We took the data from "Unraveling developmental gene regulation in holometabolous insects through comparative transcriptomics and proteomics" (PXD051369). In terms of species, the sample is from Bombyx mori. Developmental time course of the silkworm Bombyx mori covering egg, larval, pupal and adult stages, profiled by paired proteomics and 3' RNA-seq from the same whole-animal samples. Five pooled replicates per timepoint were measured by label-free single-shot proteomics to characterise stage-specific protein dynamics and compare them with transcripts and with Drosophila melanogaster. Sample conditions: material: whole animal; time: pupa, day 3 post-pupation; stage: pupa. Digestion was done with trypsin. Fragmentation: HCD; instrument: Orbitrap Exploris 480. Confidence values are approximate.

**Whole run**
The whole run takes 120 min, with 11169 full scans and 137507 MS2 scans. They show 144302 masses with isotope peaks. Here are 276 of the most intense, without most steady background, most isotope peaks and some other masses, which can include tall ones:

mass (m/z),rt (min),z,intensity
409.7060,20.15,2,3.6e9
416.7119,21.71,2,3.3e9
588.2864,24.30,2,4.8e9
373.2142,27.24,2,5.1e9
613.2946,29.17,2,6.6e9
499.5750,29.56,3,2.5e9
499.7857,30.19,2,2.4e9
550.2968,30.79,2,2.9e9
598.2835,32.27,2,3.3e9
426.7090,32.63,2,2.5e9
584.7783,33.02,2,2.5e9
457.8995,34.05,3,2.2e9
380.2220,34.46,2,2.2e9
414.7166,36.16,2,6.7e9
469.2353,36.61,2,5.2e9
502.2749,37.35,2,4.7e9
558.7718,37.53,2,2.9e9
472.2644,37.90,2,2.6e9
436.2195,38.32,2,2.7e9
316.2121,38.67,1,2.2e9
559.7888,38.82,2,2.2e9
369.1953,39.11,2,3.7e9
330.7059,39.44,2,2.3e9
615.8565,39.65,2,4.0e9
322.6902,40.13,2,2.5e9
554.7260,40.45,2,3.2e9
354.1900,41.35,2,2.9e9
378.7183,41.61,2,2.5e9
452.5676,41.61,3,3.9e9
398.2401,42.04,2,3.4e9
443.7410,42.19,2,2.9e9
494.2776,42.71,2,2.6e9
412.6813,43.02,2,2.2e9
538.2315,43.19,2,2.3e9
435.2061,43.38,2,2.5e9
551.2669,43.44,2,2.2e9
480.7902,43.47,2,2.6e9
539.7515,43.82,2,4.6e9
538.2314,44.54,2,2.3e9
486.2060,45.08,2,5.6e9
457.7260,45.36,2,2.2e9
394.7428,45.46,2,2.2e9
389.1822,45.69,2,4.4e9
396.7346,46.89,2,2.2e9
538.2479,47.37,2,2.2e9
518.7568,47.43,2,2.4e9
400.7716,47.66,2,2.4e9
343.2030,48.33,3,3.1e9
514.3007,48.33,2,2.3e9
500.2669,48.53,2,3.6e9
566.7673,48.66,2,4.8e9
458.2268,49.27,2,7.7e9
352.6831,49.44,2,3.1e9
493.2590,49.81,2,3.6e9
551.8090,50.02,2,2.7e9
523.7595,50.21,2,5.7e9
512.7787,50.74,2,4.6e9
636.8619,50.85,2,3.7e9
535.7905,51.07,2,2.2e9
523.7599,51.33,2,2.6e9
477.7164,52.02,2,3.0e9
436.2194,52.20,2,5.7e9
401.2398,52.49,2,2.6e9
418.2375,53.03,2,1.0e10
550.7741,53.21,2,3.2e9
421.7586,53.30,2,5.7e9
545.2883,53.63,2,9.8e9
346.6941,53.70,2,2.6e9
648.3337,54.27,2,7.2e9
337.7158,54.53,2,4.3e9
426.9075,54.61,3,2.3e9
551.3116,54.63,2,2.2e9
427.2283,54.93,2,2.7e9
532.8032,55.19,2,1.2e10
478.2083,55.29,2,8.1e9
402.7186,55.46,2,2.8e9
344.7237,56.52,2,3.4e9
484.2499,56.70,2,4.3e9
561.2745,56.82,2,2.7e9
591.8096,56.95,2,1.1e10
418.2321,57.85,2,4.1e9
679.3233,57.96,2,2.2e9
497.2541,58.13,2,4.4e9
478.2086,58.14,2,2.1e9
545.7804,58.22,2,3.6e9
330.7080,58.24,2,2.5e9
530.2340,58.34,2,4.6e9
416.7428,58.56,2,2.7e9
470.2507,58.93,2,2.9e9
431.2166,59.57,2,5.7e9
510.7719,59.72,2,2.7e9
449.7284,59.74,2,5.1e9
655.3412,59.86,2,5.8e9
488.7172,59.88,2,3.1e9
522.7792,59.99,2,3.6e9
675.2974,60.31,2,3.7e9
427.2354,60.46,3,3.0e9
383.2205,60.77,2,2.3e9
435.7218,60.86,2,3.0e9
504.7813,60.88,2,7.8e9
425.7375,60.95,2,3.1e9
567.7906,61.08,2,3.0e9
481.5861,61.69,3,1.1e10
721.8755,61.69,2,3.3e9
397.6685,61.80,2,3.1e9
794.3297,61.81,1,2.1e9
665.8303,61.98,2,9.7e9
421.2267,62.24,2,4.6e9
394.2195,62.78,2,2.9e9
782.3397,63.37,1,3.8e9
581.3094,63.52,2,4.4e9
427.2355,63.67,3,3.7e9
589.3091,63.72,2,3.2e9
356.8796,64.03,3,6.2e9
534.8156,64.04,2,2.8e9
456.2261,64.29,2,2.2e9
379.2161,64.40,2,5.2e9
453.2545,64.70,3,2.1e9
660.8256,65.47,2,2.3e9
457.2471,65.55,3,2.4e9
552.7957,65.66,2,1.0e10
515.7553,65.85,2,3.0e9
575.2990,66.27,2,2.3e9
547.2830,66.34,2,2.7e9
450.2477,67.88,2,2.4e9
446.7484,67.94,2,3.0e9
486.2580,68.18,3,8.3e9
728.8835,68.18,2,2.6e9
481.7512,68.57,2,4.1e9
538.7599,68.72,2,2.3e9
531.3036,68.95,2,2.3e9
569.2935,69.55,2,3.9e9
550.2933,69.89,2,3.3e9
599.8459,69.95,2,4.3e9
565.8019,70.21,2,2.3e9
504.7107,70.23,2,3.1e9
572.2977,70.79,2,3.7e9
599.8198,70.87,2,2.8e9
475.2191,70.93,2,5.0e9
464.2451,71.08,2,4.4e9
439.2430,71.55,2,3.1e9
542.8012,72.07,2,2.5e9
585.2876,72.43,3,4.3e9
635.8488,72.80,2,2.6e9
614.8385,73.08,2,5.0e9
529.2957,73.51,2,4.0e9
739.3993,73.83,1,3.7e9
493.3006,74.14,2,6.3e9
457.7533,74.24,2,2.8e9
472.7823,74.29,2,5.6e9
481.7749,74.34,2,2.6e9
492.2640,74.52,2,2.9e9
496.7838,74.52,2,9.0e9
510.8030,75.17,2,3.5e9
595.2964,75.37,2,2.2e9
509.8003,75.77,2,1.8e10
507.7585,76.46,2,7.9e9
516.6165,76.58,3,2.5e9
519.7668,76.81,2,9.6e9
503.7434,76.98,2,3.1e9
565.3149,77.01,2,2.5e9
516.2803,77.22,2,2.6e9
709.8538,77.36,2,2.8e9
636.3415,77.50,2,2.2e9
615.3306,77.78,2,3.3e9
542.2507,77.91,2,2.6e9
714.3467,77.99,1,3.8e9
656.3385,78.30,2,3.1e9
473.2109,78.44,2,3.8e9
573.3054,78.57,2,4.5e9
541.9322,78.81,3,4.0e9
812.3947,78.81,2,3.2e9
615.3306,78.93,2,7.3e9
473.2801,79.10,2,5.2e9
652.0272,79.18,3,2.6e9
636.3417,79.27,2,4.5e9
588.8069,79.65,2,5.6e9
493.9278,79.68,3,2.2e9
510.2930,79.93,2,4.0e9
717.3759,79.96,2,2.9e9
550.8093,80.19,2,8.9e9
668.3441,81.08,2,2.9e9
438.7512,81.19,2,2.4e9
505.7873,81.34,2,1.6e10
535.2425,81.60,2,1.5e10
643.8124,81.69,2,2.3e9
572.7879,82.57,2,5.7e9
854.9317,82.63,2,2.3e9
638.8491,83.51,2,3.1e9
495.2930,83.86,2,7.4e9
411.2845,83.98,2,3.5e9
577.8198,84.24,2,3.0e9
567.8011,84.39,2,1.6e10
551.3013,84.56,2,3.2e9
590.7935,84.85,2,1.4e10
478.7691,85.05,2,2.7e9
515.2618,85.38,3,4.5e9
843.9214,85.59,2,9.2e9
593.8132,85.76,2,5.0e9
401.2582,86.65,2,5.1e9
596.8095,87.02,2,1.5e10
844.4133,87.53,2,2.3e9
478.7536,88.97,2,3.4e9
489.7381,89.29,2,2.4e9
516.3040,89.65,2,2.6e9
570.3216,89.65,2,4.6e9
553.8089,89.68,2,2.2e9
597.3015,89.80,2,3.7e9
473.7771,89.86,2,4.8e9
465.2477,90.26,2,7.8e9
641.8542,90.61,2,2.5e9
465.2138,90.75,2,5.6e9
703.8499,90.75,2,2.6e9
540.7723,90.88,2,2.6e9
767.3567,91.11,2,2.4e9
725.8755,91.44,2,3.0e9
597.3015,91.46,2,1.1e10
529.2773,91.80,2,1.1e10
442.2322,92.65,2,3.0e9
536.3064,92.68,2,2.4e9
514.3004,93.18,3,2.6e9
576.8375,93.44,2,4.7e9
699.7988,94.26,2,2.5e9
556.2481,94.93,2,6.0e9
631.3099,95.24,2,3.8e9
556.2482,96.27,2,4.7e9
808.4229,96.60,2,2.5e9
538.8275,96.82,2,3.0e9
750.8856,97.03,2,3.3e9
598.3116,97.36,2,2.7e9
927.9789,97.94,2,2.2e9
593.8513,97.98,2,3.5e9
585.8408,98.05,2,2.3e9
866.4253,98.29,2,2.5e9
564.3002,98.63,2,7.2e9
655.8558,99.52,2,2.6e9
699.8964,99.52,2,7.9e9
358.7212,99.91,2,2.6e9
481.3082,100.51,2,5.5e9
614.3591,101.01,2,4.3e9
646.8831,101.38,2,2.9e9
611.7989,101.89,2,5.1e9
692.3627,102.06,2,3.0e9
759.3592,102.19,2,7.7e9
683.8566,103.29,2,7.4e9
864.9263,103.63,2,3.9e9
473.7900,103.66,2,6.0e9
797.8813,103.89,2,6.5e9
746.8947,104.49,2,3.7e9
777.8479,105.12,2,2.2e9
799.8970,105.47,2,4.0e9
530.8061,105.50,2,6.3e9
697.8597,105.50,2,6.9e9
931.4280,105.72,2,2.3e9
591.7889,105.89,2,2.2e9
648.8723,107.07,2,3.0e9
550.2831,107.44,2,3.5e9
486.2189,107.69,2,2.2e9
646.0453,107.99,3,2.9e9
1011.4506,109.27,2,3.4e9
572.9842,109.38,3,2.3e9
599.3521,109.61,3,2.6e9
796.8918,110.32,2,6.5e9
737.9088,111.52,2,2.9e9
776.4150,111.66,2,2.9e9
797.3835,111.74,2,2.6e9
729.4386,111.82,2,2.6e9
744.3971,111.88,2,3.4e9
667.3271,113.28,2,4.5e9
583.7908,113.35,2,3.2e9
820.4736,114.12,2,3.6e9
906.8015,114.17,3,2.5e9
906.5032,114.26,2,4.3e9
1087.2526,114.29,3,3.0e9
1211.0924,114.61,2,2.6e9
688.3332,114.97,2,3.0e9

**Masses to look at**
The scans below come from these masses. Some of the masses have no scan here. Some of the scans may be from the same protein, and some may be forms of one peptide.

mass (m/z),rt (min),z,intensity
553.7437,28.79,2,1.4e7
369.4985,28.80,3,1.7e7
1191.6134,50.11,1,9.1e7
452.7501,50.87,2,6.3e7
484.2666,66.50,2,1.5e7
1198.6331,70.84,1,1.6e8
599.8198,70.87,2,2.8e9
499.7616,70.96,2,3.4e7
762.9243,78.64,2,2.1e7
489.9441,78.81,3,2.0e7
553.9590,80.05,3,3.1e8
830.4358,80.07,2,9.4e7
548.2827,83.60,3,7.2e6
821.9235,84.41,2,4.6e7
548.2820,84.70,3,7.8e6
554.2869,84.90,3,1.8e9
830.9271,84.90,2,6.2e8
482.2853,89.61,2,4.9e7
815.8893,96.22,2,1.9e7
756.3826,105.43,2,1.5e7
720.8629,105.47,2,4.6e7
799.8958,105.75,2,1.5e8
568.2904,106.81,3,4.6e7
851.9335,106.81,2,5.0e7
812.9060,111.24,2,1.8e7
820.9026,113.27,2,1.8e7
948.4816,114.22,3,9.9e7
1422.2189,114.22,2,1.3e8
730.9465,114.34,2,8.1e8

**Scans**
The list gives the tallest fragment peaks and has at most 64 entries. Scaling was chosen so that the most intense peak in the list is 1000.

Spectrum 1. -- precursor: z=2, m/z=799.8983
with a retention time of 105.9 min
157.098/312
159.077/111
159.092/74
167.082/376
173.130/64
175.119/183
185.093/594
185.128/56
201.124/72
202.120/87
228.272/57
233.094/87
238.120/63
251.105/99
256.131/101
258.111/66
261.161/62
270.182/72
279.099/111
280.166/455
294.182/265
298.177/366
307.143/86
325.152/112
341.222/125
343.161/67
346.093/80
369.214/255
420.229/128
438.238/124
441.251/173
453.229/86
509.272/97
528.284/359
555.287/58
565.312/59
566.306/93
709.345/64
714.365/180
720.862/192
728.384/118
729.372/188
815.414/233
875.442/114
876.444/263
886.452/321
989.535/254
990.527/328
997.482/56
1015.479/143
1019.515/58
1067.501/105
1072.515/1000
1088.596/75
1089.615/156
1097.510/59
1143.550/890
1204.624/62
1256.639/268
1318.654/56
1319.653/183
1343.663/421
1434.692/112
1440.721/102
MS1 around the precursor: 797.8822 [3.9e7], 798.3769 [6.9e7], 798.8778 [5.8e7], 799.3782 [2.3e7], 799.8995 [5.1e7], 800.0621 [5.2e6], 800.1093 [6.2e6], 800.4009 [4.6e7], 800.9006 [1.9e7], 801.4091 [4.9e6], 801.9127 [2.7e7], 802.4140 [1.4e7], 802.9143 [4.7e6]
Potential peptides:
- SAPSLAGEATWSFFK	secure
From: Apolipophorins (A0A8R2AHC4)
Fragment annotation: 157.098 internal PS-CO; 159.077 b2; 159.092 Imm-W; 167.082 internal PS-H2O; 173.130 internal SL-CO; 185.093 internal PS; 185.128 internal LA; 201.124 internal SL; 238.120 b3-H2O; 256.131 b3; 258.111 internal AGE; 280.166 internal PSL-H2O; 294.182 y2; 298.177 internal PSL; 325.152 b4-H2O; 343.161 b4; 369.214 internal APSL; 438.238 b5-H2O; 441.251 y3; 509.272 b6-H2O; 528.284 y4; 714.365 y5; 720.862 y13^2; 815.414 y6; 886.452 y7; 997.482 y8-H2O; 1015.479 y8; 1072.515 y9; 1143.550 y10; 1256.639 y11; 1343.663 y12; 1434.692 b14-H2O; 1440.721 y13

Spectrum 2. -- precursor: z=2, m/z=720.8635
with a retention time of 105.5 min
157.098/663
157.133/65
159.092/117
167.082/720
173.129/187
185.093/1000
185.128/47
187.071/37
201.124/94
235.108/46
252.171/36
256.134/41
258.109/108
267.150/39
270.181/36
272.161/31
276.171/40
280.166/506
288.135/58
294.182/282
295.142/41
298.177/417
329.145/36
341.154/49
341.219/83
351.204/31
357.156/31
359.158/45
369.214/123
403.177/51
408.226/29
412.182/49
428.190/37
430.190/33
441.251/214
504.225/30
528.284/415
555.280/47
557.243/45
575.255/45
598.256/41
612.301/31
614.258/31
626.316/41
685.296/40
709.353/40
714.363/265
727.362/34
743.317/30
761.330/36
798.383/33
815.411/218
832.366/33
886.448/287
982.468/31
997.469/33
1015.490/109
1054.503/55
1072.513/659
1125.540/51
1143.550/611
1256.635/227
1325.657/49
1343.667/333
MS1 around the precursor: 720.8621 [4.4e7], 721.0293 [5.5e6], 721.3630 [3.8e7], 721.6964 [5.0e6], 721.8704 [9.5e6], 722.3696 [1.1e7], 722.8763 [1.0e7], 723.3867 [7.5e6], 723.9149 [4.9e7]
Against scan 1, the neutral mass is about 158.07 Da lighter. Recurring here: scan 1's y5, y6, y7, y8, y9, y10, y11 and y12. Shifted by that mass: that scan's b4 to 185.093 (b2 here).
Potential peptides:
- PSLAGEATWSFFK	secure
From: Apolipophorins (A0A8R2AHC4)
Fragment annotation: 157.098 a2; 157.133 internal LA-CO; 159.092 Imm-W; 167.082 b2-H2O; 173.129 internal SL-CO; 185.093 b2; 185.128 internal LA; 187.071 internal GE; 201.124 internal SL; 235.108 internal SF; 258.109 internal AGE; 270.181 a3; 272.161 internal SLA; 276.171 y2-H2O; 280.166 b3-H2O; 288.135 internal TW; 294.182 y2; 298.177 b3; 329.145 internal AGEA; 341.219 a4; 351.204 b4-H2O; 359.158 internal GEAT; 369.214 b4; 408.226 b5-H2O; 441.251 y3; 528.284 y4; 555.280 b6; 626.316 b7; 709.353 b8-H2O; 714.363 y5; 727.362 b8; 798.383 y6-NH3; 815.411 y6; 886.448 y7; 982.468 b10-H2O; 1015.490 y8; 1054.503 y9-H2O; 1072.513 y9; 1125.540 y10-H2O; 1143.550 y10; 1256.635 y11; 1325.657 y12-H2O; 1343.667 y12

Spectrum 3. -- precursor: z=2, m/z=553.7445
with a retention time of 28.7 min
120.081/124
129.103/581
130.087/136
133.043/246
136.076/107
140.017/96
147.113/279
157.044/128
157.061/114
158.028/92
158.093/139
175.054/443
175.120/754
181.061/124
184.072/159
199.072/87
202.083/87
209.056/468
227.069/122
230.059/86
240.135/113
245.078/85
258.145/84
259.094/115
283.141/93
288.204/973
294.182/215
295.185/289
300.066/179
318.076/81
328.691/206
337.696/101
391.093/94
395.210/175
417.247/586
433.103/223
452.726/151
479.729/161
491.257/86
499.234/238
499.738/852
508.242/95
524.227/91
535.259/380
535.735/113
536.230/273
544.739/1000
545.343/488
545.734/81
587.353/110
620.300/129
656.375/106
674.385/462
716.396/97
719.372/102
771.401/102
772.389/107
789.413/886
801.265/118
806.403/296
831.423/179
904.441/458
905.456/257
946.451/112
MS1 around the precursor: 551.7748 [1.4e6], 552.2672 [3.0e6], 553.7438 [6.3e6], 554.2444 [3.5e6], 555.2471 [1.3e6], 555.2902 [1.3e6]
Potential peptides:
- (ac)-C(cam)DDEKELR	probable
From: Apolipophorins (A0A8R2AHC4)
Fragment annotation: 133.043 Imm-C(cam); 158.093 y1-NH3; 175.054 a1; 175.120 y1; 227.069 internal DE-H2O; 240.135 internal EK-H2O; 245.078 internal DE; 258.145 internal EK; 288.204 y2; 300.066 b2-H2O; 318.076 b2; 328.691 y5-H2O^2; 337.696 y5^2; 395.210 y6^2; 417.247 y3; 433.103 b3; 452.726 y7^2; 544.739 parent-H2O^2; 545.343 y4; 656.375 y5-H2O; 674.385 y5; 771.401 y6-H2O; 772.389 y6-NH3; 789.413 y6; 904.441 y7

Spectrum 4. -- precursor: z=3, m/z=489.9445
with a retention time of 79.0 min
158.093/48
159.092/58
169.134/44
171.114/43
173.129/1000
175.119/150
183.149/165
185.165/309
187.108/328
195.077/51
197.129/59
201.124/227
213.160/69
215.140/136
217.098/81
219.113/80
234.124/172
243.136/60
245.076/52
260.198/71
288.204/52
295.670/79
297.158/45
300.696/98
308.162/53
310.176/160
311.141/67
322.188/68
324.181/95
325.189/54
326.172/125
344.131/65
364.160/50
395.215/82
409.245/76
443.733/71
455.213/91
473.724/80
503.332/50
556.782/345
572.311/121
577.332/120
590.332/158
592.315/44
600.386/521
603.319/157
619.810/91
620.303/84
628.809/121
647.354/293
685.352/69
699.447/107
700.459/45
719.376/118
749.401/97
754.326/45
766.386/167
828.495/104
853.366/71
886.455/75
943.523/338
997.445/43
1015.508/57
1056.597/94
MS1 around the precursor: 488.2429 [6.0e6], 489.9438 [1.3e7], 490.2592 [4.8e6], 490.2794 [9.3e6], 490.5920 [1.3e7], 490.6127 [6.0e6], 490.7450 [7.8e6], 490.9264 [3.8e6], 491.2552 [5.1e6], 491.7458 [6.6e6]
Potential peptides:
- SINPLDEVPSKLR	secure
From: Apolipophorins (A0A8R2AHC4)
Fragment annotation: 158.093 y1-NH3; 173.129 a2; 175.119 y1; 201.124 b2; 288.204 y2; 297.158 b3-H2O; 300.696 y5^2; 325.189 internal INP; 326.172 internal PLD; 455.213 internal PLDE; 503.332 y4; 577.332 y10^2; 600.386 y5; 647.354 b12^2; 699.447 y6; 828.495 y7; 943.523 y8; 1056.597 y9

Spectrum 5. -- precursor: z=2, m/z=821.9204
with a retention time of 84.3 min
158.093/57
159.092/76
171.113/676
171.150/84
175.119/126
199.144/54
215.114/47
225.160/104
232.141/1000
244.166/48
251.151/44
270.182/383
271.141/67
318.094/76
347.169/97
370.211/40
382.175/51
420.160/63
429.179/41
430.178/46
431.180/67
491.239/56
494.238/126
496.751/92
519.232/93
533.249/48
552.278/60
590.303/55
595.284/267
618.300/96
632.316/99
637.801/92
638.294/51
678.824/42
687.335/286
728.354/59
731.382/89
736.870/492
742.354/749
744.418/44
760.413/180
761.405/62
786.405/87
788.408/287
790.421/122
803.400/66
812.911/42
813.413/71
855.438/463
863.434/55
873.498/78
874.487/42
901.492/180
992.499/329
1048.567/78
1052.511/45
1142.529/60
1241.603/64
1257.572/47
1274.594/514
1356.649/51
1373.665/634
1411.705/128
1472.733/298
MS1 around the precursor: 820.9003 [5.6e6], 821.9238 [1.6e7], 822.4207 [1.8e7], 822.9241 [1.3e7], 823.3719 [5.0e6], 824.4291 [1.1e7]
Potential peptides:
- AVVVN(-nh3)GQHIFTFDGR	uncertain
- AVVVNGQ(-nh3)HIFTFDGR	outside chance
From: Apolipophorins (A0A8R2AHC4), if the peptide is right
Fragment annotation under the best match: 158.093 y1-NH3; 171.113 b2; 171.150 internal VV-CO; 175.119 y1; 199.144 internal VV; 215.114 y2-NH3; 232.141 y2; 251.151 internal HI; 270.182 b3; 347.169 y3; 382.175 internal VN(-nh3)GQ; 420.160 internal N(-nh3)GQH; 494.238 y4; 496.751 y8^2; 595.284 y5; 637.801 y11^2; 678.824 y12-NH3^2; 687.335 y12^2; 728.354 y13-NH3^2; 736.870 y13^2; 742.354 y6; 760.413 a8; 786.405 y14^2; 788.408 b8; 812.911 parent-H2O^2; 813.413 parent-NH3^2; 855.438 y7; 873.498 a9; 901.492 b9; 992.499 y8; 1048.567 b10; 1257.572 y11-NH3; 1274.594 y11; 1356.649 y12-NH3; 1373.665 y12; 1411.705 b13; 1472.733 y13

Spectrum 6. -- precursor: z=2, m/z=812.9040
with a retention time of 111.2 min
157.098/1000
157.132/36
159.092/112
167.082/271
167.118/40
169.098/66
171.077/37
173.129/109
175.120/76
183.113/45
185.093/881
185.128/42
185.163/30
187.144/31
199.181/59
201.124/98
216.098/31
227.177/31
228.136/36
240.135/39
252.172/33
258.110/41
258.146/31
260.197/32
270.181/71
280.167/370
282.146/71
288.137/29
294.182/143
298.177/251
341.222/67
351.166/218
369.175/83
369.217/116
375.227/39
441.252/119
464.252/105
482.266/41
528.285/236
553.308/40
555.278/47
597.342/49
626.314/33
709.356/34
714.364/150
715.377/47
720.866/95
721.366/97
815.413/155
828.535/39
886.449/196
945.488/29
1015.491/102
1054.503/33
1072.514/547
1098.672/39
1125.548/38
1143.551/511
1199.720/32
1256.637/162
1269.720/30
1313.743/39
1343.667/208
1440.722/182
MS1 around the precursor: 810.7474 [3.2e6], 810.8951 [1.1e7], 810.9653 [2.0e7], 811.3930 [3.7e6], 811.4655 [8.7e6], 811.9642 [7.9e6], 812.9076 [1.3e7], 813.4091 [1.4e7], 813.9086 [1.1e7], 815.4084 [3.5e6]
Compared with scan 1, the neutral mass is about 26.01 Da heavier. Recurring here: scan 1's y7, y8, y9, y10, y11, y12, y13 and y13^2. Shifted by that mass: scan 1's b2 to 185.093, b3 to 282.146, b4 to 369.175.
Potential peptides:
- (+26)-SAPSLAGEATWSFFK	favoured
From: Apolipophorins (A0A8R2AHC4), if the peptide is right
Fragment annotation: 157.098 a2; 159.092 Imm-W; 167.082 b2-H2O; 169.098 internal AP; 173.129 internal SL-CO; 183.113 internal SL-H2O; 185.093 b2; 185.128 internal LA; 201.124 internal SL; 258.110 internal AGE; 280.167 internal PSL-H2O; 282.146 b3; 288.137 internal TW; 294.182 y2; 298.177 internal PSL; 351.166 b4-H2O; 369.175 b4; 369.217 internal APSL; 441.252 y3; 464.252 b5-H2O; 482.266 b5; 528.285 y4; 555.278 internal PSLAGE; 714.364 y5; 720.866 y13^2; 721.366 y13^2 iso1; 815.413 y6; 886.449 y7; 1015.491 y8; 1054.503 y9-H2O; 1072.514 y9; 1125.548 y10-H2O; 1143.551 y10; 1256.637 y11; 1343.667 y12; 1440.722 y13

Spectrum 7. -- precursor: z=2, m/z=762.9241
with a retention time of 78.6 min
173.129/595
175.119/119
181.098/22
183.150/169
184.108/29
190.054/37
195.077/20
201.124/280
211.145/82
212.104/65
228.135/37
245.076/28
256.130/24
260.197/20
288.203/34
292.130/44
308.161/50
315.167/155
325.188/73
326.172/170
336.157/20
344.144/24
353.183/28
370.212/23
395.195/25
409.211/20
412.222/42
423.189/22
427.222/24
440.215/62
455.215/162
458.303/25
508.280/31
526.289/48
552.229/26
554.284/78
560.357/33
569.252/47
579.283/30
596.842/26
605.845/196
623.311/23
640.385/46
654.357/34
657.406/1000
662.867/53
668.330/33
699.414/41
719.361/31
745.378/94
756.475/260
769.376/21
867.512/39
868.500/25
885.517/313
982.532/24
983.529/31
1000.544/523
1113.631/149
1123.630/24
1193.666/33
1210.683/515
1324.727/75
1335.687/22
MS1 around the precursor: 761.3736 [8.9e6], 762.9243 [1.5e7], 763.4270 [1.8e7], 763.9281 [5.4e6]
Against scan 4, the neutral mass is about 57.02 Da heavier. Recurring here: that scan's b2, y1 and y2. Shifted by that mass: scan 4's y4 to 560.357, y5 to 657.406, y6 to 756.475, y7 to 885.517, y8 to 1000.544.
Potential peptides:
- SINPLDEVPSK(cam)LR	favoured
From: Apolipophorins (A0A8R2AHC4), if the peptide is right
Fragment annotation: 173.129 a2; 175.119 y1; 183.150 internal PL-CO; 184.108 internal NP-CO; 201.124 b2; 211.145 internal PL; 212.104 internal NP; 228.135 internal IN; 245.076 internal DE; 288.203 y2; 315.167 b3; 325.188 internal INP; 326.172 internal PLD; 344.144 internal DEV; 370.212 internal PSK(cam); 395.195 b4-NH3; 412.222 b4; 440.215 internal NPLD; 455.215 internal PLDE; 508.280 b5-NH3; 554.284 internal PLDEV; 560.357 y4; 596.842 y10-H2O^2; 605.845 y10^2; 623.311 b6-NH3; 640.385 y5-NH3; 654.357 y11-NH3^2; 657.406 y5; 662.867 y11^2; 756.475 y6; 769.376 b7; 867.512 y7-H2O; 885.517 y7; 982.532 y8-H2O; 1000.544 y8; 1113.631 y9; 1193.666 y10-NH3; 1210.683 y10; 1324.727 y11

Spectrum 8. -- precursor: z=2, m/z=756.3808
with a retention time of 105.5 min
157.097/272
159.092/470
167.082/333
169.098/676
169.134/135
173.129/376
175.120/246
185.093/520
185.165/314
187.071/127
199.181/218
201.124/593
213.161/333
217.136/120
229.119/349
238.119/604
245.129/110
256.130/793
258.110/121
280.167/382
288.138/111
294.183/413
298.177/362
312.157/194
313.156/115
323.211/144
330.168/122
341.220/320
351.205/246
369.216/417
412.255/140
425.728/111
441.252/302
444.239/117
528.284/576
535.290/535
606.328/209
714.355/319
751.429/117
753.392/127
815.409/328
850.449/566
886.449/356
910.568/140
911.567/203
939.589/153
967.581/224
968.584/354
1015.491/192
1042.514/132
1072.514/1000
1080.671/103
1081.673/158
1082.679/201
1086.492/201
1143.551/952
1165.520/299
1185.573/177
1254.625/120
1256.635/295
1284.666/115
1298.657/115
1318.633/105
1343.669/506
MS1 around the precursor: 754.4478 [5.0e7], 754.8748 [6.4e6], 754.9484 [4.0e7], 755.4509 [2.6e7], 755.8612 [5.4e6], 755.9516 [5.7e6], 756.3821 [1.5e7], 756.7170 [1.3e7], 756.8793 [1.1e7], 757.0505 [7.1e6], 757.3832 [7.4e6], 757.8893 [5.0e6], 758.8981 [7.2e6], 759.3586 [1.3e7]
Against scan 2, the neutral mass is about 71.03 Da heavier. Shared peaks include scan 2's y4, y6, y7, y8, y9, y10, y11 and y12. Shifted by that mass: scan 2's b2 to 256.130 (b3 here), b3 to 369.216 (b4 here).
Potential peptides:
- APSLAGEATWSFFK	secure
From: Apolipophorins (A0A8R2AHC4)
Fragment annotation: 157.097 internal PS-CO; 159.092 Imm-W; 167.082 internal PS-H2O; 169.098 b2; 173.129 internal SL-CO; 185.093 internal PS; 187.071 internal GE; 201.124 internal SL; 238.119 b3-H2O; 256.130 b3; 258.110 internal AGE; 280.167 internal PSL-H2O; 288.138 internal TW; 294.183 y2; 298.177 internal PSL; 341.220 a4; 351.205 b4-H2O; 369.216 b4; 441.252 y3; 528.284 y4; 815.409 y6; 886.449 y7; 1015.491 y8; 1072.514 y9; 1143.551 y10; 1256.635 y11; 1343.669 y12

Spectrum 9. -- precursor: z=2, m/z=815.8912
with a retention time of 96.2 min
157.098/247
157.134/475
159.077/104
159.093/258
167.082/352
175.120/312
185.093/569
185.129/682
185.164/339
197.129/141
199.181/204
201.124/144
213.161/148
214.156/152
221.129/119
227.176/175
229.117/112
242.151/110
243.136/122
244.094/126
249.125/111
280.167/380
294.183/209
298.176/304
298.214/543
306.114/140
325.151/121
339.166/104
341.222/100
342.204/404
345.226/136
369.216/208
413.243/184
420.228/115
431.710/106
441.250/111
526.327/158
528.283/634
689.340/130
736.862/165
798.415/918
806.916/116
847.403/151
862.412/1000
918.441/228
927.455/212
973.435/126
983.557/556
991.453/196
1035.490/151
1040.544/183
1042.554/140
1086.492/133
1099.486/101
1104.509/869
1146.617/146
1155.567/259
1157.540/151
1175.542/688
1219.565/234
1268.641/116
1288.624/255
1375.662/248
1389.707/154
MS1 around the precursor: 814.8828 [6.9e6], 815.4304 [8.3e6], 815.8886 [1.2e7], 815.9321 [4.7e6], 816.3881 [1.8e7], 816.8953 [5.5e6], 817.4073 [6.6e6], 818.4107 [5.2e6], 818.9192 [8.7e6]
Compared with scan 1, the neutral mass is about 31.99 Da heavier. The peaks in common include scan 1's b2, y2, y3 and y4. Moved by the same mass: that scan's y6 to 847.403, y7 to 918.441, y9 to 1104.509, y10 to 1175.542, y11 to 1288.624.
Potential peptides:
- SAPSLAGEATW(diox)SFFK	probable
From: Apolipophorins (A0A8R2AHC4)
Fragment annotation: 159.077 b2; 159.093 Imm-W; 242.151 internal LAG; 280.167 internal PSL-H2O; 294.183 y2; 298.176 internal PSL; 325.151 b4-H2O; 369.216 internal APSL; 441.250 y3; 528.283 y4; 736.862 y13^2; 847.403 y6; 918.441 y7; 1086.492 y9-H2O; 1104.509 y9; 1157.540 y10-H2O; 1175.542 y10; 1288.624 y11; 1375.662 y12

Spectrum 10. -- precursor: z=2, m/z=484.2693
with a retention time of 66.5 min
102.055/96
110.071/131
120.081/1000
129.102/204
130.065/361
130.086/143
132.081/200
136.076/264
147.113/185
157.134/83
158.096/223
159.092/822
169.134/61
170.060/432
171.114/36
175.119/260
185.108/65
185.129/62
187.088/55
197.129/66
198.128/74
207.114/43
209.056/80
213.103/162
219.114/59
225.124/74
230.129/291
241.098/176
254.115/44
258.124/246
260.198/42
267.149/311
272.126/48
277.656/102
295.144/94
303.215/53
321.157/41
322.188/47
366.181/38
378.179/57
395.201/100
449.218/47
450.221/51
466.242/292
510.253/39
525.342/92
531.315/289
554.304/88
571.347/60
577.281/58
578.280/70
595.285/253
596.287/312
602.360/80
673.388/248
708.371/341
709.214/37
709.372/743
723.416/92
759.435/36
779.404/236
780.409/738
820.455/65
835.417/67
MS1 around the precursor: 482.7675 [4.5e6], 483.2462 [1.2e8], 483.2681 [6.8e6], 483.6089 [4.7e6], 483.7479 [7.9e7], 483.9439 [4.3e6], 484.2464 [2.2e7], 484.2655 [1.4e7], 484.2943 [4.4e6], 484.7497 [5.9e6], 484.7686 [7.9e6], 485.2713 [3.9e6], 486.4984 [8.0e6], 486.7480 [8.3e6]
Potential peptides:
- FFAAPSSIK	probable
From: Apolipophorins (A0A8R2AHC4)
Fragment annotation: 120.081 Imm-F; 129.102 y1-H2O; 130.086 y1-NH3; 147.113 y1; 254.115 internal PSS-H2O; 260.198 y2; 267.149 a2; 272.126 internal PSS; 295.144 b2; 366.181 b3; 531.315 y5; 673.388 y7; 820.455 y8

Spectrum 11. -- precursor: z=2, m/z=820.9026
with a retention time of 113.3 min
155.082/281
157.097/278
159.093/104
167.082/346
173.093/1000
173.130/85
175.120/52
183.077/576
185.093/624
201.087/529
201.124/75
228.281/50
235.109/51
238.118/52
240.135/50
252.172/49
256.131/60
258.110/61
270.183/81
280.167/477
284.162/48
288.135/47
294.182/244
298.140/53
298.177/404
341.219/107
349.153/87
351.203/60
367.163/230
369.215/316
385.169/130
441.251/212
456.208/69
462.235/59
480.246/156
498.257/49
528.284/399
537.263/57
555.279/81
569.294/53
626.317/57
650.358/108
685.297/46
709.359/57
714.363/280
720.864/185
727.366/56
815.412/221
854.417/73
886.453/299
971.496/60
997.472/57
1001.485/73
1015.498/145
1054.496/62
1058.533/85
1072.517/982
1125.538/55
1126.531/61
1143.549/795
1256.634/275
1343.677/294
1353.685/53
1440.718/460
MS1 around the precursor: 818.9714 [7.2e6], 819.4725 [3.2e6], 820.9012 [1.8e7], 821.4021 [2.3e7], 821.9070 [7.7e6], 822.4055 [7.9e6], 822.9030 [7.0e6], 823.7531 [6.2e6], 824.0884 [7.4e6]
Against scan 1, this peptide measures about 42.01 Da heavier. Recurring here: scan 1's y7, y8, y9, y10, y11, y12, y13 and y13^2. Moved by the same mass: that scan's b2 to 201.087, b3 to 298.140, b4 to 385.169.
Potential peptides:
- (ac)-SAPSLAGEATWSFFK	probable
From: Apolipophorins (A0A8R2AHC4)
Fragment annotation: 157.097 internal PS-CO; 159.093 Imm-W; 167.082 internal PS-H2O; 173.093 a2; 173.130 internal SL-CO; 183.077 b2-H2O; 185.093 internal PS; 201.087 b2; 201.124 internal SL; 235.109 internal SF; 238.118 internal APS-H2O; 256.131 internal APS; 258.110 internal AGE; 280.167 internal PSL-H2O; 288.135 internal TW; 294.182 y2; 298.140 b3; 298.177 internal PSL; 367.163 b4-H2O; 369.215 internal APSL; 385.169 b4; 441.251 y3; 480.246 b5-H2O; 498.257 b5; 528.284 y4; 555.279 internal PSLAGE; 569.294 b6; 626.317 b7; 714.363 y5; 720.864 y13^2; 815.412 y6; 886.453 y7; 997.472 y8-H2O; 1015.498 y8; 1054.496 y9-H2O; 1072.517 y9; 1125.538 y10-H2O; 1126.531 y10-NH3; 1143.549 y10; 1256.634 y11; 1343.677 y12; 1440.718 y13

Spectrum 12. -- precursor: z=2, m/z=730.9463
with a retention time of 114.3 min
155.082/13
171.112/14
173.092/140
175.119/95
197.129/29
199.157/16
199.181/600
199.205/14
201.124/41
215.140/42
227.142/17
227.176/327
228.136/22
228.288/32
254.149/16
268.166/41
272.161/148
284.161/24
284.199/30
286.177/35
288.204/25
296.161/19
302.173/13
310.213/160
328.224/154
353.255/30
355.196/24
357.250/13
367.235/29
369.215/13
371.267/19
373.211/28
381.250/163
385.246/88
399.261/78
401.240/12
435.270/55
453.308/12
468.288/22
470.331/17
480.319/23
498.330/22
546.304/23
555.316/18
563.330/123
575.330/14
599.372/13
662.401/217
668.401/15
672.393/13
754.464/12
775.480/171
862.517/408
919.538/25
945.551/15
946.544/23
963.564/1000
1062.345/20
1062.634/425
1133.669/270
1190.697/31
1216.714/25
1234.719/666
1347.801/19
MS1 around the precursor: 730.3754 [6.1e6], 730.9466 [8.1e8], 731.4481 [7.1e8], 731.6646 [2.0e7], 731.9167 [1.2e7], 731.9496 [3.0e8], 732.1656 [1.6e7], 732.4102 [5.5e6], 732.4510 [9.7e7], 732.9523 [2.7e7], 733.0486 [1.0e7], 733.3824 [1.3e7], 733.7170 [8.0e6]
Potential peptides:
- LITAVTSLVQFLR	secure
From: Apolipophorins (A0A8R2AHC4)
Fragment annotation: 155.082 internal TA-H2O; 171.112 internal AV; 173.092 internal TA; 175.119 y1; 197.129 internal IT-H2O; 199.181 a2; 201.124 internal VT; 215.140 internal IT; 227.176 b2; 228.136 internal VQ; 254.149 internal TAV-H2O; 268.166 internal ITA-H2O; 272.161 internal TAV; 284.161 internal TSL-H2O; 286.177 internal ITA; 288.204 y2; 302.173 internal TSL; 310.213 b3-H2O; 328.224 b3; 371.267 a4; 373.211 internal TAVT; 381.250 b4-H2O; 385.246 internal ITAV; 399.261 b4; 401.240 internal VTSL; 435.270 y3; 470.331 a5; 480.319 b5-H2O; 498.330 b5; 546.304 y4-NH3; 563.330 y4; 599.372 b6; 662.401 y5; 668.401 b7-H2O; 775.480 y6; 862.517 y7; 945.551 y8-H2O; 946.544 y8-NH3; 963.564 y8; 1062.634 y9; 1133.669 y10; 1216.714 y11-H2O; 1234.719 y11; 1347.801 y12

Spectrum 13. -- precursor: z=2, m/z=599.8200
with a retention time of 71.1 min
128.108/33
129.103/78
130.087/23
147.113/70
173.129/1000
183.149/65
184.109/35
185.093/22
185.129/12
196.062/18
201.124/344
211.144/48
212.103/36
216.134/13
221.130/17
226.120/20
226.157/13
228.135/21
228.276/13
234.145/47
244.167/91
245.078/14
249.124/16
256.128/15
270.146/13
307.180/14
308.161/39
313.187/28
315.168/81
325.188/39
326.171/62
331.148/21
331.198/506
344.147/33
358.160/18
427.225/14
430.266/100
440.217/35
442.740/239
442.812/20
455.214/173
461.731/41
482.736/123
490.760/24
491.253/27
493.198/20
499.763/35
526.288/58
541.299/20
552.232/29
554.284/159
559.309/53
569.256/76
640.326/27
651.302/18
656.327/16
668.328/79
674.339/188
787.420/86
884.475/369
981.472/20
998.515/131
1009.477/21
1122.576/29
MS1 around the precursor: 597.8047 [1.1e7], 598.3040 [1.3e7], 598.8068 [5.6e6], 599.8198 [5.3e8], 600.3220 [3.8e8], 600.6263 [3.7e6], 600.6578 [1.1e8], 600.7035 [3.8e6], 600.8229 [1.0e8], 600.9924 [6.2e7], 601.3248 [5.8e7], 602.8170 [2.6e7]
Compared with scan 4, this peptide measures about 269.19 Da lighter. Shared peaks include that scan's b2. Shifted by that mass: that scan's y4 to 234.145 (y2 here), y5 to 331.198 (y3 here), y6 to 430.266 (y4 here), y7 to 559.309 (y5 here), y8 to 674.339 (y6 here).
Potential peptides:
- SINPLDEVPSK	secure
From: Apolipophorins (A0A8R2AHC4)
Fragment annotation: 129.103 y1-H2O; 130.087 y1-NH3; 147.113 y1; 173.129 a2; 183.149 internal PL-CO; 184.109 internal NP-CO; 185.093 internal PS; 201.124 b2; 211.144 internal PL; 212.103 internal NP; 216.134 y2-H2O; 228.135 internal IN; 234.145 y2; 245.078 internal DE; 313.187 y3-H2O; 315.168 b3; 325.188 internal INP; 326.171 internal PLD; 331.198 y3; 344.147 internal DEV; 358.160 internal LDE; 430.266 y4; 440.217 internal NPLD; 442.740 y8^2; 455.214 internal PLDE; 490.760 y9-H2O^2; 491.253 y9-NH3^2; 499.763 y9^2; 541.299 y5-H2O; 554.284 internal PLDEV; 559.309 y5; 640.326 b6; 656.327 y6-H2O; 674.339 y6; 787.420 y7; 884.475 y8; 998.515 y9

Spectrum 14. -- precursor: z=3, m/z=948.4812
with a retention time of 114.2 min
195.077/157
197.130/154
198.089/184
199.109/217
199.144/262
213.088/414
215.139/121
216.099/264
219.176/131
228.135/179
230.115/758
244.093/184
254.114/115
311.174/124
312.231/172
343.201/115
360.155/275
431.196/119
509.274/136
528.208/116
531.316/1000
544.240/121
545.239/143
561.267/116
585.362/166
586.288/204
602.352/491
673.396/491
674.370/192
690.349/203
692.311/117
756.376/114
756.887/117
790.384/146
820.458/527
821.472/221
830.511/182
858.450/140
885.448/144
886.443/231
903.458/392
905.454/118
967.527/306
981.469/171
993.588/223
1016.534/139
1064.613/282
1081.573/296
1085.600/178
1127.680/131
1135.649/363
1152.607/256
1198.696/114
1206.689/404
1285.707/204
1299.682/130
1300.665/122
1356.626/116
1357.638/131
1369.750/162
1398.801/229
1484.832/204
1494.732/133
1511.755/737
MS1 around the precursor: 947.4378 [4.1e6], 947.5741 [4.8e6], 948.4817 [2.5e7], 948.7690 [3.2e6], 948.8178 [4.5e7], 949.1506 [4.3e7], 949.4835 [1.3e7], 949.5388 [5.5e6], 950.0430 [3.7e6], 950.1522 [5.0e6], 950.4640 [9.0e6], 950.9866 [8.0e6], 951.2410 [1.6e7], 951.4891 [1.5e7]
Against scan 10, this peptide measures about 1875.90 Da heavier. Recurring here: scan 10's y5, y7 and y8.
Potential peptides:
- TQLNEFGIINTTPDFANFFAAPSSIK	secure
From: Apolipophorins (A0A8R2AHC4)
Fragment annotation: 198.089 internal NT-H2O; 199.109 internal TP; 213.088 b2-NH3; 216.099 internal NT; 228.135 internal LN; 230.115 b2; 244.093 internal NE; 343.201 b3; 360.155 internal PDF; 431.196 internal PDFA; 531.316 y5; 545.239 internal PDFAN; 586.288 b5; 602.352 y6; 673.396 y7; 756.376 y14^2; 790.384 b7; 820.458 y8; 885.448 b8-H2O; 886.443 b8-NH3; 903.458 b8; 905.454 y17-H2O^2; 967.527 y9; 1016.534 b9; 1081.573 y10; 1152.607 y11; 1299.682 y12; 1494.732 y14-NH3; 1511.755 y14

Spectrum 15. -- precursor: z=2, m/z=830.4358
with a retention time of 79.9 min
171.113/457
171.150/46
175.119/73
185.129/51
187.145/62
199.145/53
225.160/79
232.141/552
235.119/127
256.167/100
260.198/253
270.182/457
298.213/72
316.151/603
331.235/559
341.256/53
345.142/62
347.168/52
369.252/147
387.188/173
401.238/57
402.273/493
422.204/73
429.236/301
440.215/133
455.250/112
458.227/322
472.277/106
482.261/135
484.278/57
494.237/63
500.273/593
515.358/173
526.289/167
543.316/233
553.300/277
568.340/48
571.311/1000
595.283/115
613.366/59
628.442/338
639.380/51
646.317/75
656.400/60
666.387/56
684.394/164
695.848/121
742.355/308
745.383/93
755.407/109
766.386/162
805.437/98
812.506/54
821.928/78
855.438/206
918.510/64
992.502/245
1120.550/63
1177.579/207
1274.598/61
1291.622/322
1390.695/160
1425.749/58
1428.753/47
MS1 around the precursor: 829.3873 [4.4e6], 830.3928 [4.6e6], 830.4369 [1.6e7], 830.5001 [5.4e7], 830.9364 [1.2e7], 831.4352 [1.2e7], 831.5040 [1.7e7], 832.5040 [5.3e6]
Potential peptides:
- AVVVNGQHIFTFDGR	secure
From: Apolipophorins (A0A8R2AHC4)
Fragment annotation: 171.113 b2; 175.119 y1; 232.141 y2; 270.182 b3; 298.213 internal VVV; 341.256 a4; 347.168 y3; 369.252 b4; 494.237 y4; 595.283 y5; 646.317 y11^2; 695.848 y12^2; 742.355 y6; 745.383 y13^2; 805.437 b8; 821.928 parent-NH3^2; 855.438 y7; 918.510 b9; 992.502 y8; 1120.550 y9; 1177.579 y10; 1274.598 y11-NH3; 1291.622 y11; 1390.695 y12

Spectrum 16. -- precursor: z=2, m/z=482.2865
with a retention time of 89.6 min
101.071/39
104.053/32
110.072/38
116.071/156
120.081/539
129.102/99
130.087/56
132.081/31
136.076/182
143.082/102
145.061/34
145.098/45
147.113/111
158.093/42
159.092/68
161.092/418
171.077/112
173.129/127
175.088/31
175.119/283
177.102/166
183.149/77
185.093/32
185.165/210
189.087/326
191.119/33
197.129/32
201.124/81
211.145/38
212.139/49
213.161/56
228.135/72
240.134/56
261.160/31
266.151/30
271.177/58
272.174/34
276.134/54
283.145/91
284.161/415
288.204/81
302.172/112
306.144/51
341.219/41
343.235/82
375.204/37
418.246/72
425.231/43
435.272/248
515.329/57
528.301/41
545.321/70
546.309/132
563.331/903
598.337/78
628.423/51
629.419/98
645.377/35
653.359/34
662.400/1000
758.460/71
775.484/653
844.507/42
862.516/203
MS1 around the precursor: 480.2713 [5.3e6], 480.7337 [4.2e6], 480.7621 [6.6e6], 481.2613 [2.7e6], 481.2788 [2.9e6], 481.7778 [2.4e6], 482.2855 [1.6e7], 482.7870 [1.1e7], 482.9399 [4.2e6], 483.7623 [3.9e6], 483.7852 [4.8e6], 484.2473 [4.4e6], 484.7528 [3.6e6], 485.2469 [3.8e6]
Against scan 12, this peptide measures about 497.32 Da lighter. The peaks in common include scan 12's y1, y2, y3, y4, y5, y6 and y7.
Potential peptides:
- TSLVQFLR	secure
From: Apolipophorins (A0A8R2AHC4)
Fragment annotation: 101.071 Imm-Q; 120.081 Imm-F; 158.093 y1-NH3; 161.092 a2; 171.077 b2-H2O; 173.129 internal SL-CO; 175.119 y1; 185.165 internal LV-CO; 189.087 b2; 201.124 internal SL; 213.161 internal LV; 228.135 internal VQ; 261.160 internal FL; 271.177 y2-NH3; 276.134 internal QF; 284.161 b3-H2O; 288.204 y2; 302.172 b3; 341.219 internal LVQ; 375.204 internal VQF; 418.246 y3-NH3; 435.272 y3; 545.321 y4-H2O; 546.309 y4-NH3; 563.331 y4; 645.377 y5-NH3; 662.400 y5; 758.460 y6-NH3; 775.484 y6; 844.507 y7-H2O; 862.516 y7

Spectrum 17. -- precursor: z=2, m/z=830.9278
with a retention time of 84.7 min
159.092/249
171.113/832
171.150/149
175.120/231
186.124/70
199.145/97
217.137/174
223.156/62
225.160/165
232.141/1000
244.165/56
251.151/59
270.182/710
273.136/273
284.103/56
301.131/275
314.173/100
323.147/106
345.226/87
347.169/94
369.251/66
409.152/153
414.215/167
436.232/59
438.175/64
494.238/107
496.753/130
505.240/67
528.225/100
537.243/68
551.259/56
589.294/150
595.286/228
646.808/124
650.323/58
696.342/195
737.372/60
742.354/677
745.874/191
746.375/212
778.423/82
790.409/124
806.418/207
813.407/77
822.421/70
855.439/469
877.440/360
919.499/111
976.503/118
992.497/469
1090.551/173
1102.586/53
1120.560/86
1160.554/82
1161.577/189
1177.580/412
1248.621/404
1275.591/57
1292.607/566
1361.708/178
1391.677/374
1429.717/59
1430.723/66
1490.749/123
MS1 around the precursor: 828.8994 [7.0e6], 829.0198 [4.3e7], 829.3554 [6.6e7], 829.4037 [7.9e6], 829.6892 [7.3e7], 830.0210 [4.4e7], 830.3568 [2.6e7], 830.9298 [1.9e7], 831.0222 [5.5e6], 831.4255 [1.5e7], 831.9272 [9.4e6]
Relative to scan 15, this peptide measures about 0.98 Da heavier. Shared peaks include scan 15's y3, y4, y5, y6, y7, y8, y9 and y10. Shifted by that mass, divided by the ion's charge: scan 15's b8 to 806.418, b9 to 919.499, y11 to 1292.607, y11^2 to 646.808, y12 to 1391.677.
Potential peptides:
- AVVVN(deam)GQHIFTFDGR	secure
From: Apolipophorins (A0A8R2AHC4)
Fragment annotation: 171.113 b2; 171.150 internal VV-CO; 175.120 y1; 199.145 internal VV; 223.156 internal HI-CO; 232.141 y2; 251.151 internal HI; 270.182 b3; 314.173 internal VVN(deam); 323.147 internal GQH; 347.169 y3; 369.251 b4; 436.232 internal GQHI; 438.175 internal N(deam)GQH; 494.238 y4; 496.753 y8^2; 589.294 y10^2; 595.286 y5; 646.808 y11^2; 696.342 y12^2; 742.354 y6; 745.874 y13^2; 746.375 y13^2 iso1; 778.423 a8; 806.418 b8; 822.421 parent-NH3^2; 855.439 y7; 919.499 b9; 992.497 y8; 1120.560 y9; 1160.554 y10-NH3; 1177.580 y10; 1275.591 y11-NH3; 1292.607 y11; 1391.677 y12; 1429.717 b13; 1430.723 b13 iso1; 1490.749 y13

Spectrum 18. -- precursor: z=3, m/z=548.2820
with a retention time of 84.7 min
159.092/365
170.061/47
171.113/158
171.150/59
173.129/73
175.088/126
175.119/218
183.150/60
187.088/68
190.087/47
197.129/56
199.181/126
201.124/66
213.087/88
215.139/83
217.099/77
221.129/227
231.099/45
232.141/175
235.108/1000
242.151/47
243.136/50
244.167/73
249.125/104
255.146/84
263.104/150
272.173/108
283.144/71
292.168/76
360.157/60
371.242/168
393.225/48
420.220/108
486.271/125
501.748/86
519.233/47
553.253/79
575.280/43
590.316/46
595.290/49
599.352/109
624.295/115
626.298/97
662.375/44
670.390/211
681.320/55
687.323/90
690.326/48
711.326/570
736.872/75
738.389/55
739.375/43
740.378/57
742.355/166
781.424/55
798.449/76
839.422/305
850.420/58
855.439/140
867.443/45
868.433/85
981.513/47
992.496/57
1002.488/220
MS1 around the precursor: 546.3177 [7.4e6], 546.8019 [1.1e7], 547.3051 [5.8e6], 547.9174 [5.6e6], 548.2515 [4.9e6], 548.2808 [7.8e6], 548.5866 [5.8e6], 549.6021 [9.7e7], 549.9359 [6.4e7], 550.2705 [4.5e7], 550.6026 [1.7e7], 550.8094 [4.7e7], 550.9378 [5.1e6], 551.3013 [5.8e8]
Potential peptides:
- AVVVN(-nh3)GQHIFTFDGR	outside chance
- AVVVNGQ(-nh3)HIFTFDGR	outside chance
From: Apolipophorins (A0A8R2AHC4), if the peptide is right
Fragment annotation under the best match: 171.113 b2; 175.119 y1; 232.141 y2; 595.290 y5; 736.872 y13^2; 742.355 y6; 855.439 y7; 992.496 y8

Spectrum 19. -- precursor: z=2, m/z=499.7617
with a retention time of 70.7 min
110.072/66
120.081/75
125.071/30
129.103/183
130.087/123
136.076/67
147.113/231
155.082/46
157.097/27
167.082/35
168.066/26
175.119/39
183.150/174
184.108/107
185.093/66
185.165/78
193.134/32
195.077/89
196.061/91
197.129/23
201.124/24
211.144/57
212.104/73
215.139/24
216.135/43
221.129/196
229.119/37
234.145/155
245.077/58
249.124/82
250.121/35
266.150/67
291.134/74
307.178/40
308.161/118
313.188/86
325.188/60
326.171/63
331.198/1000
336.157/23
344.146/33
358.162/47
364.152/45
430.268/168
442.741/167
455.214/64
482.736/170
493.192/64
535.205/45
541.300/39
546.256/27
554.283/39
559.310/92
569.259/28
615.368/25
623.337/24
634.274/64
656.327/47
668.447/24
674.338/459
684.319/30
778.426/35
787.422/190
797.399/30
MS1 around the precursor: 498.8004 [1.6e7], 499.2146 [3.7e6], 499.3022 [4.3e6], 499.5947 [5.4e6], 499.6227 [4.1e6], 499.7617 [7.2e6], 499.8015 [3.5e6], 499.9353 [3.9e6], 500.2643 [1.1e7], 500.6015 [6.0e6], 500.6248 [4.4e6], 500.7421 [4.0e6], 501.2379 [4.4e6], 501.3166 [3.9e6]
Compared with scan 13, this peptide measures about 200.12 Da lighter. The peaks in common include scan 13's y1, y2, y3, y4, y5, y6, y7 and y8^2.
Potential peptides:
- NPLDEVPSK	secure
From: Apolipophorins (A0A8R2AHC4)
Fragment annotation: 129.103 y1-H2O; 130.087 y1-NH3; 147.113 y1; 157.097 internal PS-CO; 167.082 internal PS-H2O; 183.150 internal PL-CO; 184.108 a2; 185.093 internal PS; 195.077 b2-NH3; 197.129 internal VP; 201.124 internal LD-CO; 211.144 internal PL; 212.104 b2; 216.135 y2-H2O; 229.119 internal LD; 234.145 y2; 245.077 internal DE; 307.178 b3-H2O; 308.161 b3-NH3; 313.188 y3-H2O; 325.188 b3; 326.171 internal PLD; 331.198 y3; 344.146 internal DEV; 358.162 internal LDE; 430.268 y4; 442.741 y8^2; 455.214 internal PLDE; 541.300 y5-H2O; 554.283 internal PLDEV; 559.310 y5; 569.259 b5; 656.327 y6-H2O; 674.338 y6; 787.422 y7

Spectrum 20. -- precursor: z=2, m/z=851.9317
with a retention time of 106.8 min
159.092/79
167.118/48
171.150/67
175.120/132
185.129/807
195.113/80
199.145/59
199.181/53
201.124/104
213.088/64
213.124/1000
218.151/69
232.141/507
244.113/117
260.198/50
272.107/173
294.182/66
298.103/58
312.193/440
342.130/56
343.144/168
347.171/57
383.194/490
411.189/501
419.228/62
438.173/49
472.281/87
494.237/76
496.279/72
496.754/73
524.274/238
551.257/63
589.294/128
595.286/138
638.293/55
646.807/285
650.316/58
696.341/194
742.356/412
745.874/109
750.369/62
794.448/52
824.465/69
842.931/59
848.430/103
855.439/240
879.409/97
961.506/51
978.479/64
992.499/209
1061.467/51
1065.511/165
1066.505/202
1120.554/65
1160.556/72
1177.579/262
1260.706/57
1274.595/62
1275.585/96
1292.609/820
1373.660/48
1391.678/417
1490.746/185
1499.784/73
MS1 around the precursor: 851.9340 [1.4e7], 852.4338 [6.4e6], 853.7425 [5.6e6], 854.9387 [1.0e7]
Relative to scan 15, this peptide measures about 42.99 Da heavier. The peaks in common include that scan's y3, y4, y5, y6, y7, y8, y9 and y10.
Potential peptides:
- (carb)-AVVVNGQHIFTFDGR	probable
From: Apolipophorins (A0A8R2AHC4)
Fragment annotation: 175.120 y1; 232.141 y2; 347.171 y3; 494.237 y4; 496.754 y8^2; 589.294 y10^2; 595.286 y5; 742.356 y6; 842.931 parent-H2O^2; 855.439 y7; 992.499 y8; 1120.554 y9; 1160.556 y10-NH3; 1177.579 y10; 1274.595 y11-NH3; 1373.660 y12-NH3

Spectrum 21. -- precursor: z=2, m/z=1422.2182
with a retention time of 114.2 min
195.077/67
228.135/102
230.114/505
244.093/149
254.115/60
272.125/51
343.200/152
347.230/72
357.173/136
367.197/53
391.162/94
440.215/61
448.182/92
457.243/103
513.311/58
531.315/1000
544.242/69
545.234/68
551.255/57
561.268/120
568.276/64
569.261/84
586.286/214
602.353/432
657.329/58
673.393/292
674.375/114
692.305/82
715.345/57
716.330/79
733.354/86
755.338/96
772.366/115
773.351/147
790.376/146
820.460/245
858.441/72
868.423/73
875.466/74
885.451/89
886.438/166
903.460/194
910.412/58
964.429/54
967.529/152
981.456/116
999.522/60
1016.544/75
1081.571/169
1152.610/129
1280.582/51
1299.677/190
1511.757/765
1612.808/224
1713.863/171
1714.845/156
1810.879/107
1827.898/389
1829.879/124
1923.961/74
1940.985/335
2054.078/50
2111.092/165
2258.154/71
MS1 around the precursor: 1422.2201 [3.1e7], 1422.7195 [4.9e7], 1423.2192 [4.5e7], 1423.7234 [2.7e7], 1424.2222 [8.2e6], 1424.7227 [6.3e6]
Same neutral mass as scan 14, at another charge and at about the same time. Shared peaks include scan 14's y6, y7, y8, y9, y10, y11, y12 and y14.
Potential peptides:
- TQLNEFGIINTTPDFANFFAAPSSIK	secure
From: Apolipophorins (A0A8R2AHC4)
Fragment annotation: 228.135 internal LN; 230.114 b2; 244.093 internal NE; 254.115 internal PSS-H2O; 272.125 internal PSS; 343.200 b3; 347.230 y3; 391.162 internal NEF; 440.215 b4-NH3; 448.182 internal NEFG; 457.243 b4; 531.315 y5; 545.234 internal PDFAN; 568.276 b5-H2O; 569.261 b5-NH3; 586.286 b5; 602.353 y6; 673.393 y7; 692.305 internal PDFANF; 715.345 b6-H2O; 716.330 b6-NH3; 733.354 b6; 772.366 b7-H2O; 773.351 b7-NH3; 790.376 b7; 820.460 y8; 875.466 a8; 885.451 b8-H2O; 886.438 b8-NH3; 903.460 b8; 967.529 y9; 999.522 b9-NH3; 1016.544 b9; 1081.571 y10; 1152.610 y11; 1299.677 y12; 1511.757 y14; 1612.808 y15; 1713.863 y16; 1810.879 y17-NH3; 1827.898 y17; 1923.961 y18-NH3; 1940.985 y18; 2054.078 y19; 2111.092 y20; 2258.154 y21

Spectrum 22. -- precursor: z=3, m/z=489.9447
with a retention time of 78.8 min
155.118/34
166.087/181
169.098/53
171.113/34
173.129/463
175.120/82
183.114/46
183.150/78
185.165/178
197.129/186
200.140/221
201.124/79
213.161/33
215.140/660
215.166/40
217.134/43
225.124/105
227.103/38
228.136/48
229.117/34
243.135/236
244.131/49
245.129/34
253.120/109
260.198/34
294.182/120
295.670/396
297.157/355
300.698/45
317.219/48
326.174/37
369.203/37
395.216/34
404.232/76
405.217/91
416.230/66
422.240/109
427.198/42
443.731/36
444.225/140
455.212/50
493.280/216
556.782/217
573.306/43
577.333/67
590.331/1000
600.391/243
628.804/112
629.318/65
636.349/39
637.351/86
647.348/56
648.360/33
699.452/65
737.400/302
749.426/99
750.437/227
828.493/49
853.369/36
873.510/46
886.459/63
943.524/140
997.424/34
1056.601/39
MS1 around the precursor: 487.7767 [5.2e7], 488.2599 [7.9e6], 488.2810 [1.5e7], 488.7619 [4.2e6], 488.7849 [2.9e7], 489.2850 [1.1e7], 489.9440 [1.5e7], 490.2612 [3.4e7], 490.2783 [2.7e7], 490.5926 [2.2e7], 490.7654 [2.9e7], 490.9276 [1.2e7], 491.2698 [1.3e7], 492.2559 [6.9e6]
The same precursor as scan 4 and at about the same time. Recurring here: that scan's y1, y5, y5^2, y6, y7, y8, y9 and y10^2.
Potential peptides:
- SINPLDEVPSKLR	secure
From: Apolipophorins (A0A8R2AHC4)
Fragment annotation: 173.129 a2; 175.120 y1; 183.114 b2-H2O; 200.140 y3-NH3^2; 201.124 b2; 297.157 b3-H2O; 300.698 y5^2; 326.174 internal PLD; 455.212 internal PLDE; 577.333 y10^2; 600.391 y5; 647.348 b12^2; 699.452 y6; 828.493 y7; 943.524 y8; 1056.601 y9
Likely interfering peptide: ELFPAQFK [z=2] - 243.135 b2; 294.182 y2; 422.240 y3; 493.280 y4; 590.331 y5; 737.400 y6

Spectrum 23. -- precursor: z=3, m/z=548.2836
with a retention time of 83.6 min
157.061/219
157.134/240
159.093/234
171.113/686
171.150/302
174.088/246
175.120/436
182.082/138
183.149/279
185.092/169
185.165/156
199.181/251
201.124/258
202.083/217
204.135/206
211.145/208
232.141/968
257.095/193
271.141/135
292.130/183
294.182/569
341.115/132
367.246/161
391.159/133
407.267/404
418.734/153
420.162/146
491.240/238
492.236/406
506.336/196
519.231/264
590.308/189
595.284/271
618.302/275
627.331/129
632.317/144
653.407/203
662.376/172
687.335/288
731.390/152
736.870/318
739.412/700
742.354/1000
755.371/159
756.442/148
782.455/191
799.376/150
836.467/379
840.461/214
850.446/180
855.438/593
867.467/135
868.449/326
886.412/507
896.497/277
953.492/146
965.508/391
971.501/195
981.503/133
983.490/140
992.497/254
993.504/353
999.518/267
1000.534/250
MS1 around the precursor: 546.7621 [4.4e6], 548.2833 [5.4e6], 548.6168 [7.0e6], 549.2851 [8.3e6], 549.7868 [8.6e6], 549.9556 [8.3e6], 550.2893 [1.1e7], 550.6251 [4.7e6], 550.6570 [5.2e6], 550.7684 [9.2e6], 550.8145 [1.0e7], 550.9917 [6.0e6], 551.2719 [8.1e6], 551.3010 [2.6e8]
Compared with scan 15, this peptide measures about 17.03 Da lighter. Shared peaks include that scan's b2, y1, y2, y5, y6, y7 and y8. Shifted by that mass, divided by the ion's charge: scan 15's y12^2 to 687.335, y13^2 to 736.870.
Potential peptides:
- AVVVN(-nh3)GQHIFTFDGR	uncertain
- AVVVNGQ(-nh3)HIFTFDGR	outside chance
From: Apolipophorins (A0A8R2AHC4), if the peptide is right
Fragment annotation under the best match: 171.113 b2; 174.088 y3^2; 175.120 y1; 232.141 y2; 420.162 internal N(-nh3)GQH; 595.284 y5; 687.335 y12^2; 736.870 y13^2; 742.354 y6; 855.438 y7; 992.497 y8

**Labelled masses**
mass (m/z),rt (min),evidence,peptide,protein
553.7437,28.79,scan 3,(ac)-C(cam)DDEKELR,Apolipophorins (A0A8R2AHC4)
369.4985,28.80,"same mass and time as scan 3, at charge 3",(ac)-C(cam)DDEKELR,Apolipophorins (A0A8R2AHC4)
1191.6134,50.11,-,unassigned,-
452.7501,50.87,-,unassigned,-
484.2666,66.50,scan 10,FFAAPSSIK,Apolipophorins (A0A8R2AHC4)
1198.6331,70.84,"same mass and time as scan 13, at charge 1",SINPLDEVPSK,Apolipophorins (A0A8R2AHC4)
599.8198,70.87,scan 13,SINPLDEVPSK,Apolipophorins (A0A8R2AHC4)
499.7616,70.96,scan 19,NPLDEVPSK,Apolipophorins (A0A8R2AHC4)
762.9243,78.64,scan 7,SINPLDEVPSK(cam)LR (uncertain),"Apolipophorins (A0A8R2AHC4), if the peptide is right"
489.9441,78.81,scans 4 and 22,SINPLDEVPSKLR,Apolipophorins (A0A8R2AHC4)
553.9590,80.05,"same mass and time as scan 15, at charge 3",AVVVNGQHIFTFDGR,Apolipophorins (A0A8R2AHC4)
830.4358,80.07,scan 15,AVVVNGQHIFTFDGR,Apolipophorins (A0A8R2AHC4)
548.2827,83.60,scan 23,AVVVN(-nh3)GQHIFTFDGR (uncertain),"Apolipophorins (A0A8R2AHC4), if the peptide is right"
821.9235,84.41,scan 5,AVVVN(-nh3)GQHIFTFDGR (only a guess),"Apolipophorins (A0A8R2AHC4), if the peptide is right"
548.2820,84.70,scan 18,AVVVN(-nh3)GQHIFTFDGR (only a guess),"Apolipophorins (A0A8R2AHC4), if the peptide is right"
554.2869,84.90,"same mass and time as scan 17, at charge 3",AVVVN(deam)GQHIFTFDGR,Apolipophorins (A0A8R2AHC4)
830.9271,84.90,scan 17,AVVVN(deam)GQHIFTFDGR,Apolipophorins (A0A8R2AHC4)
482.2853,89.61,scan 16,TSLVQFLR,Apolipophorins (A0A8R2AHC4)
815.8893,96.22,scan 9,SAPSLAGEATW(diox)SFFK,Apolipophorins (A0A8R2AHC4)
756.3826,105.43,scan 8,APSLAGEATWSFFK,Apolipophorins (A0A8R2AHC4)
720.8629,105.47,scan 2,PSLAGEATWSFFK,Apolipophorins (A0A8R2AHC4)
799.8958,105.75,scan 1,SAPSLAGEATWSFFK,Apolipophorins (A0A8R2AHC4)
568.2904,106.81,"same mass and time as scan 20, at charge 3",(carb)-AVVVNGQHIFTFDGR,Apolipophorins (A0A8R2AHC4)
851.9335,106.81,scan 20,(carb)-AVVVNGQHIFTFDGR,Apolipophorins (A0A8R2AHC4)
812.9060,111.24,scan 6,(+26)-SAPSLAGEATWSFFK (uncertain),"Apolipophorins (A0A8R2AHC4), if the peptide is right"
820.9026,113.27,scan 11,(ac)-SAPSLAGEATWSFFK,Apolipophorins (A0A8R2AHC4)
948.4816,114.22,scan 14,TQLNEFGIINTTPDFANFFAAPSSIK,Apolipophorins (A0A8R2AHC4)
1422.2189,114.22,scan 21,TQLNEFGIINTTPDFANFFAAPSSIK,Apolipophorins (A0A8R2AHC4)
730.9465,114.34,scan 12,LITAVTSLVQFLR,Apolipophorins (A0A8R2AHC4)

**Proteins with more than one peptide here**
- Scans 1, 2, 3, 4, 8, 9, 10, 11, 12, 13, 14, 15, 16, 17, 19, 20, 21 and 22: 12 peptides of Apolipophorins (A0A8R2AHC4). These scans cover residues 2646-2653, 2659-2712 and 2733-2760 of its 3317 residues. Scans 5, 6, 7, 18 and 23 may belong here too.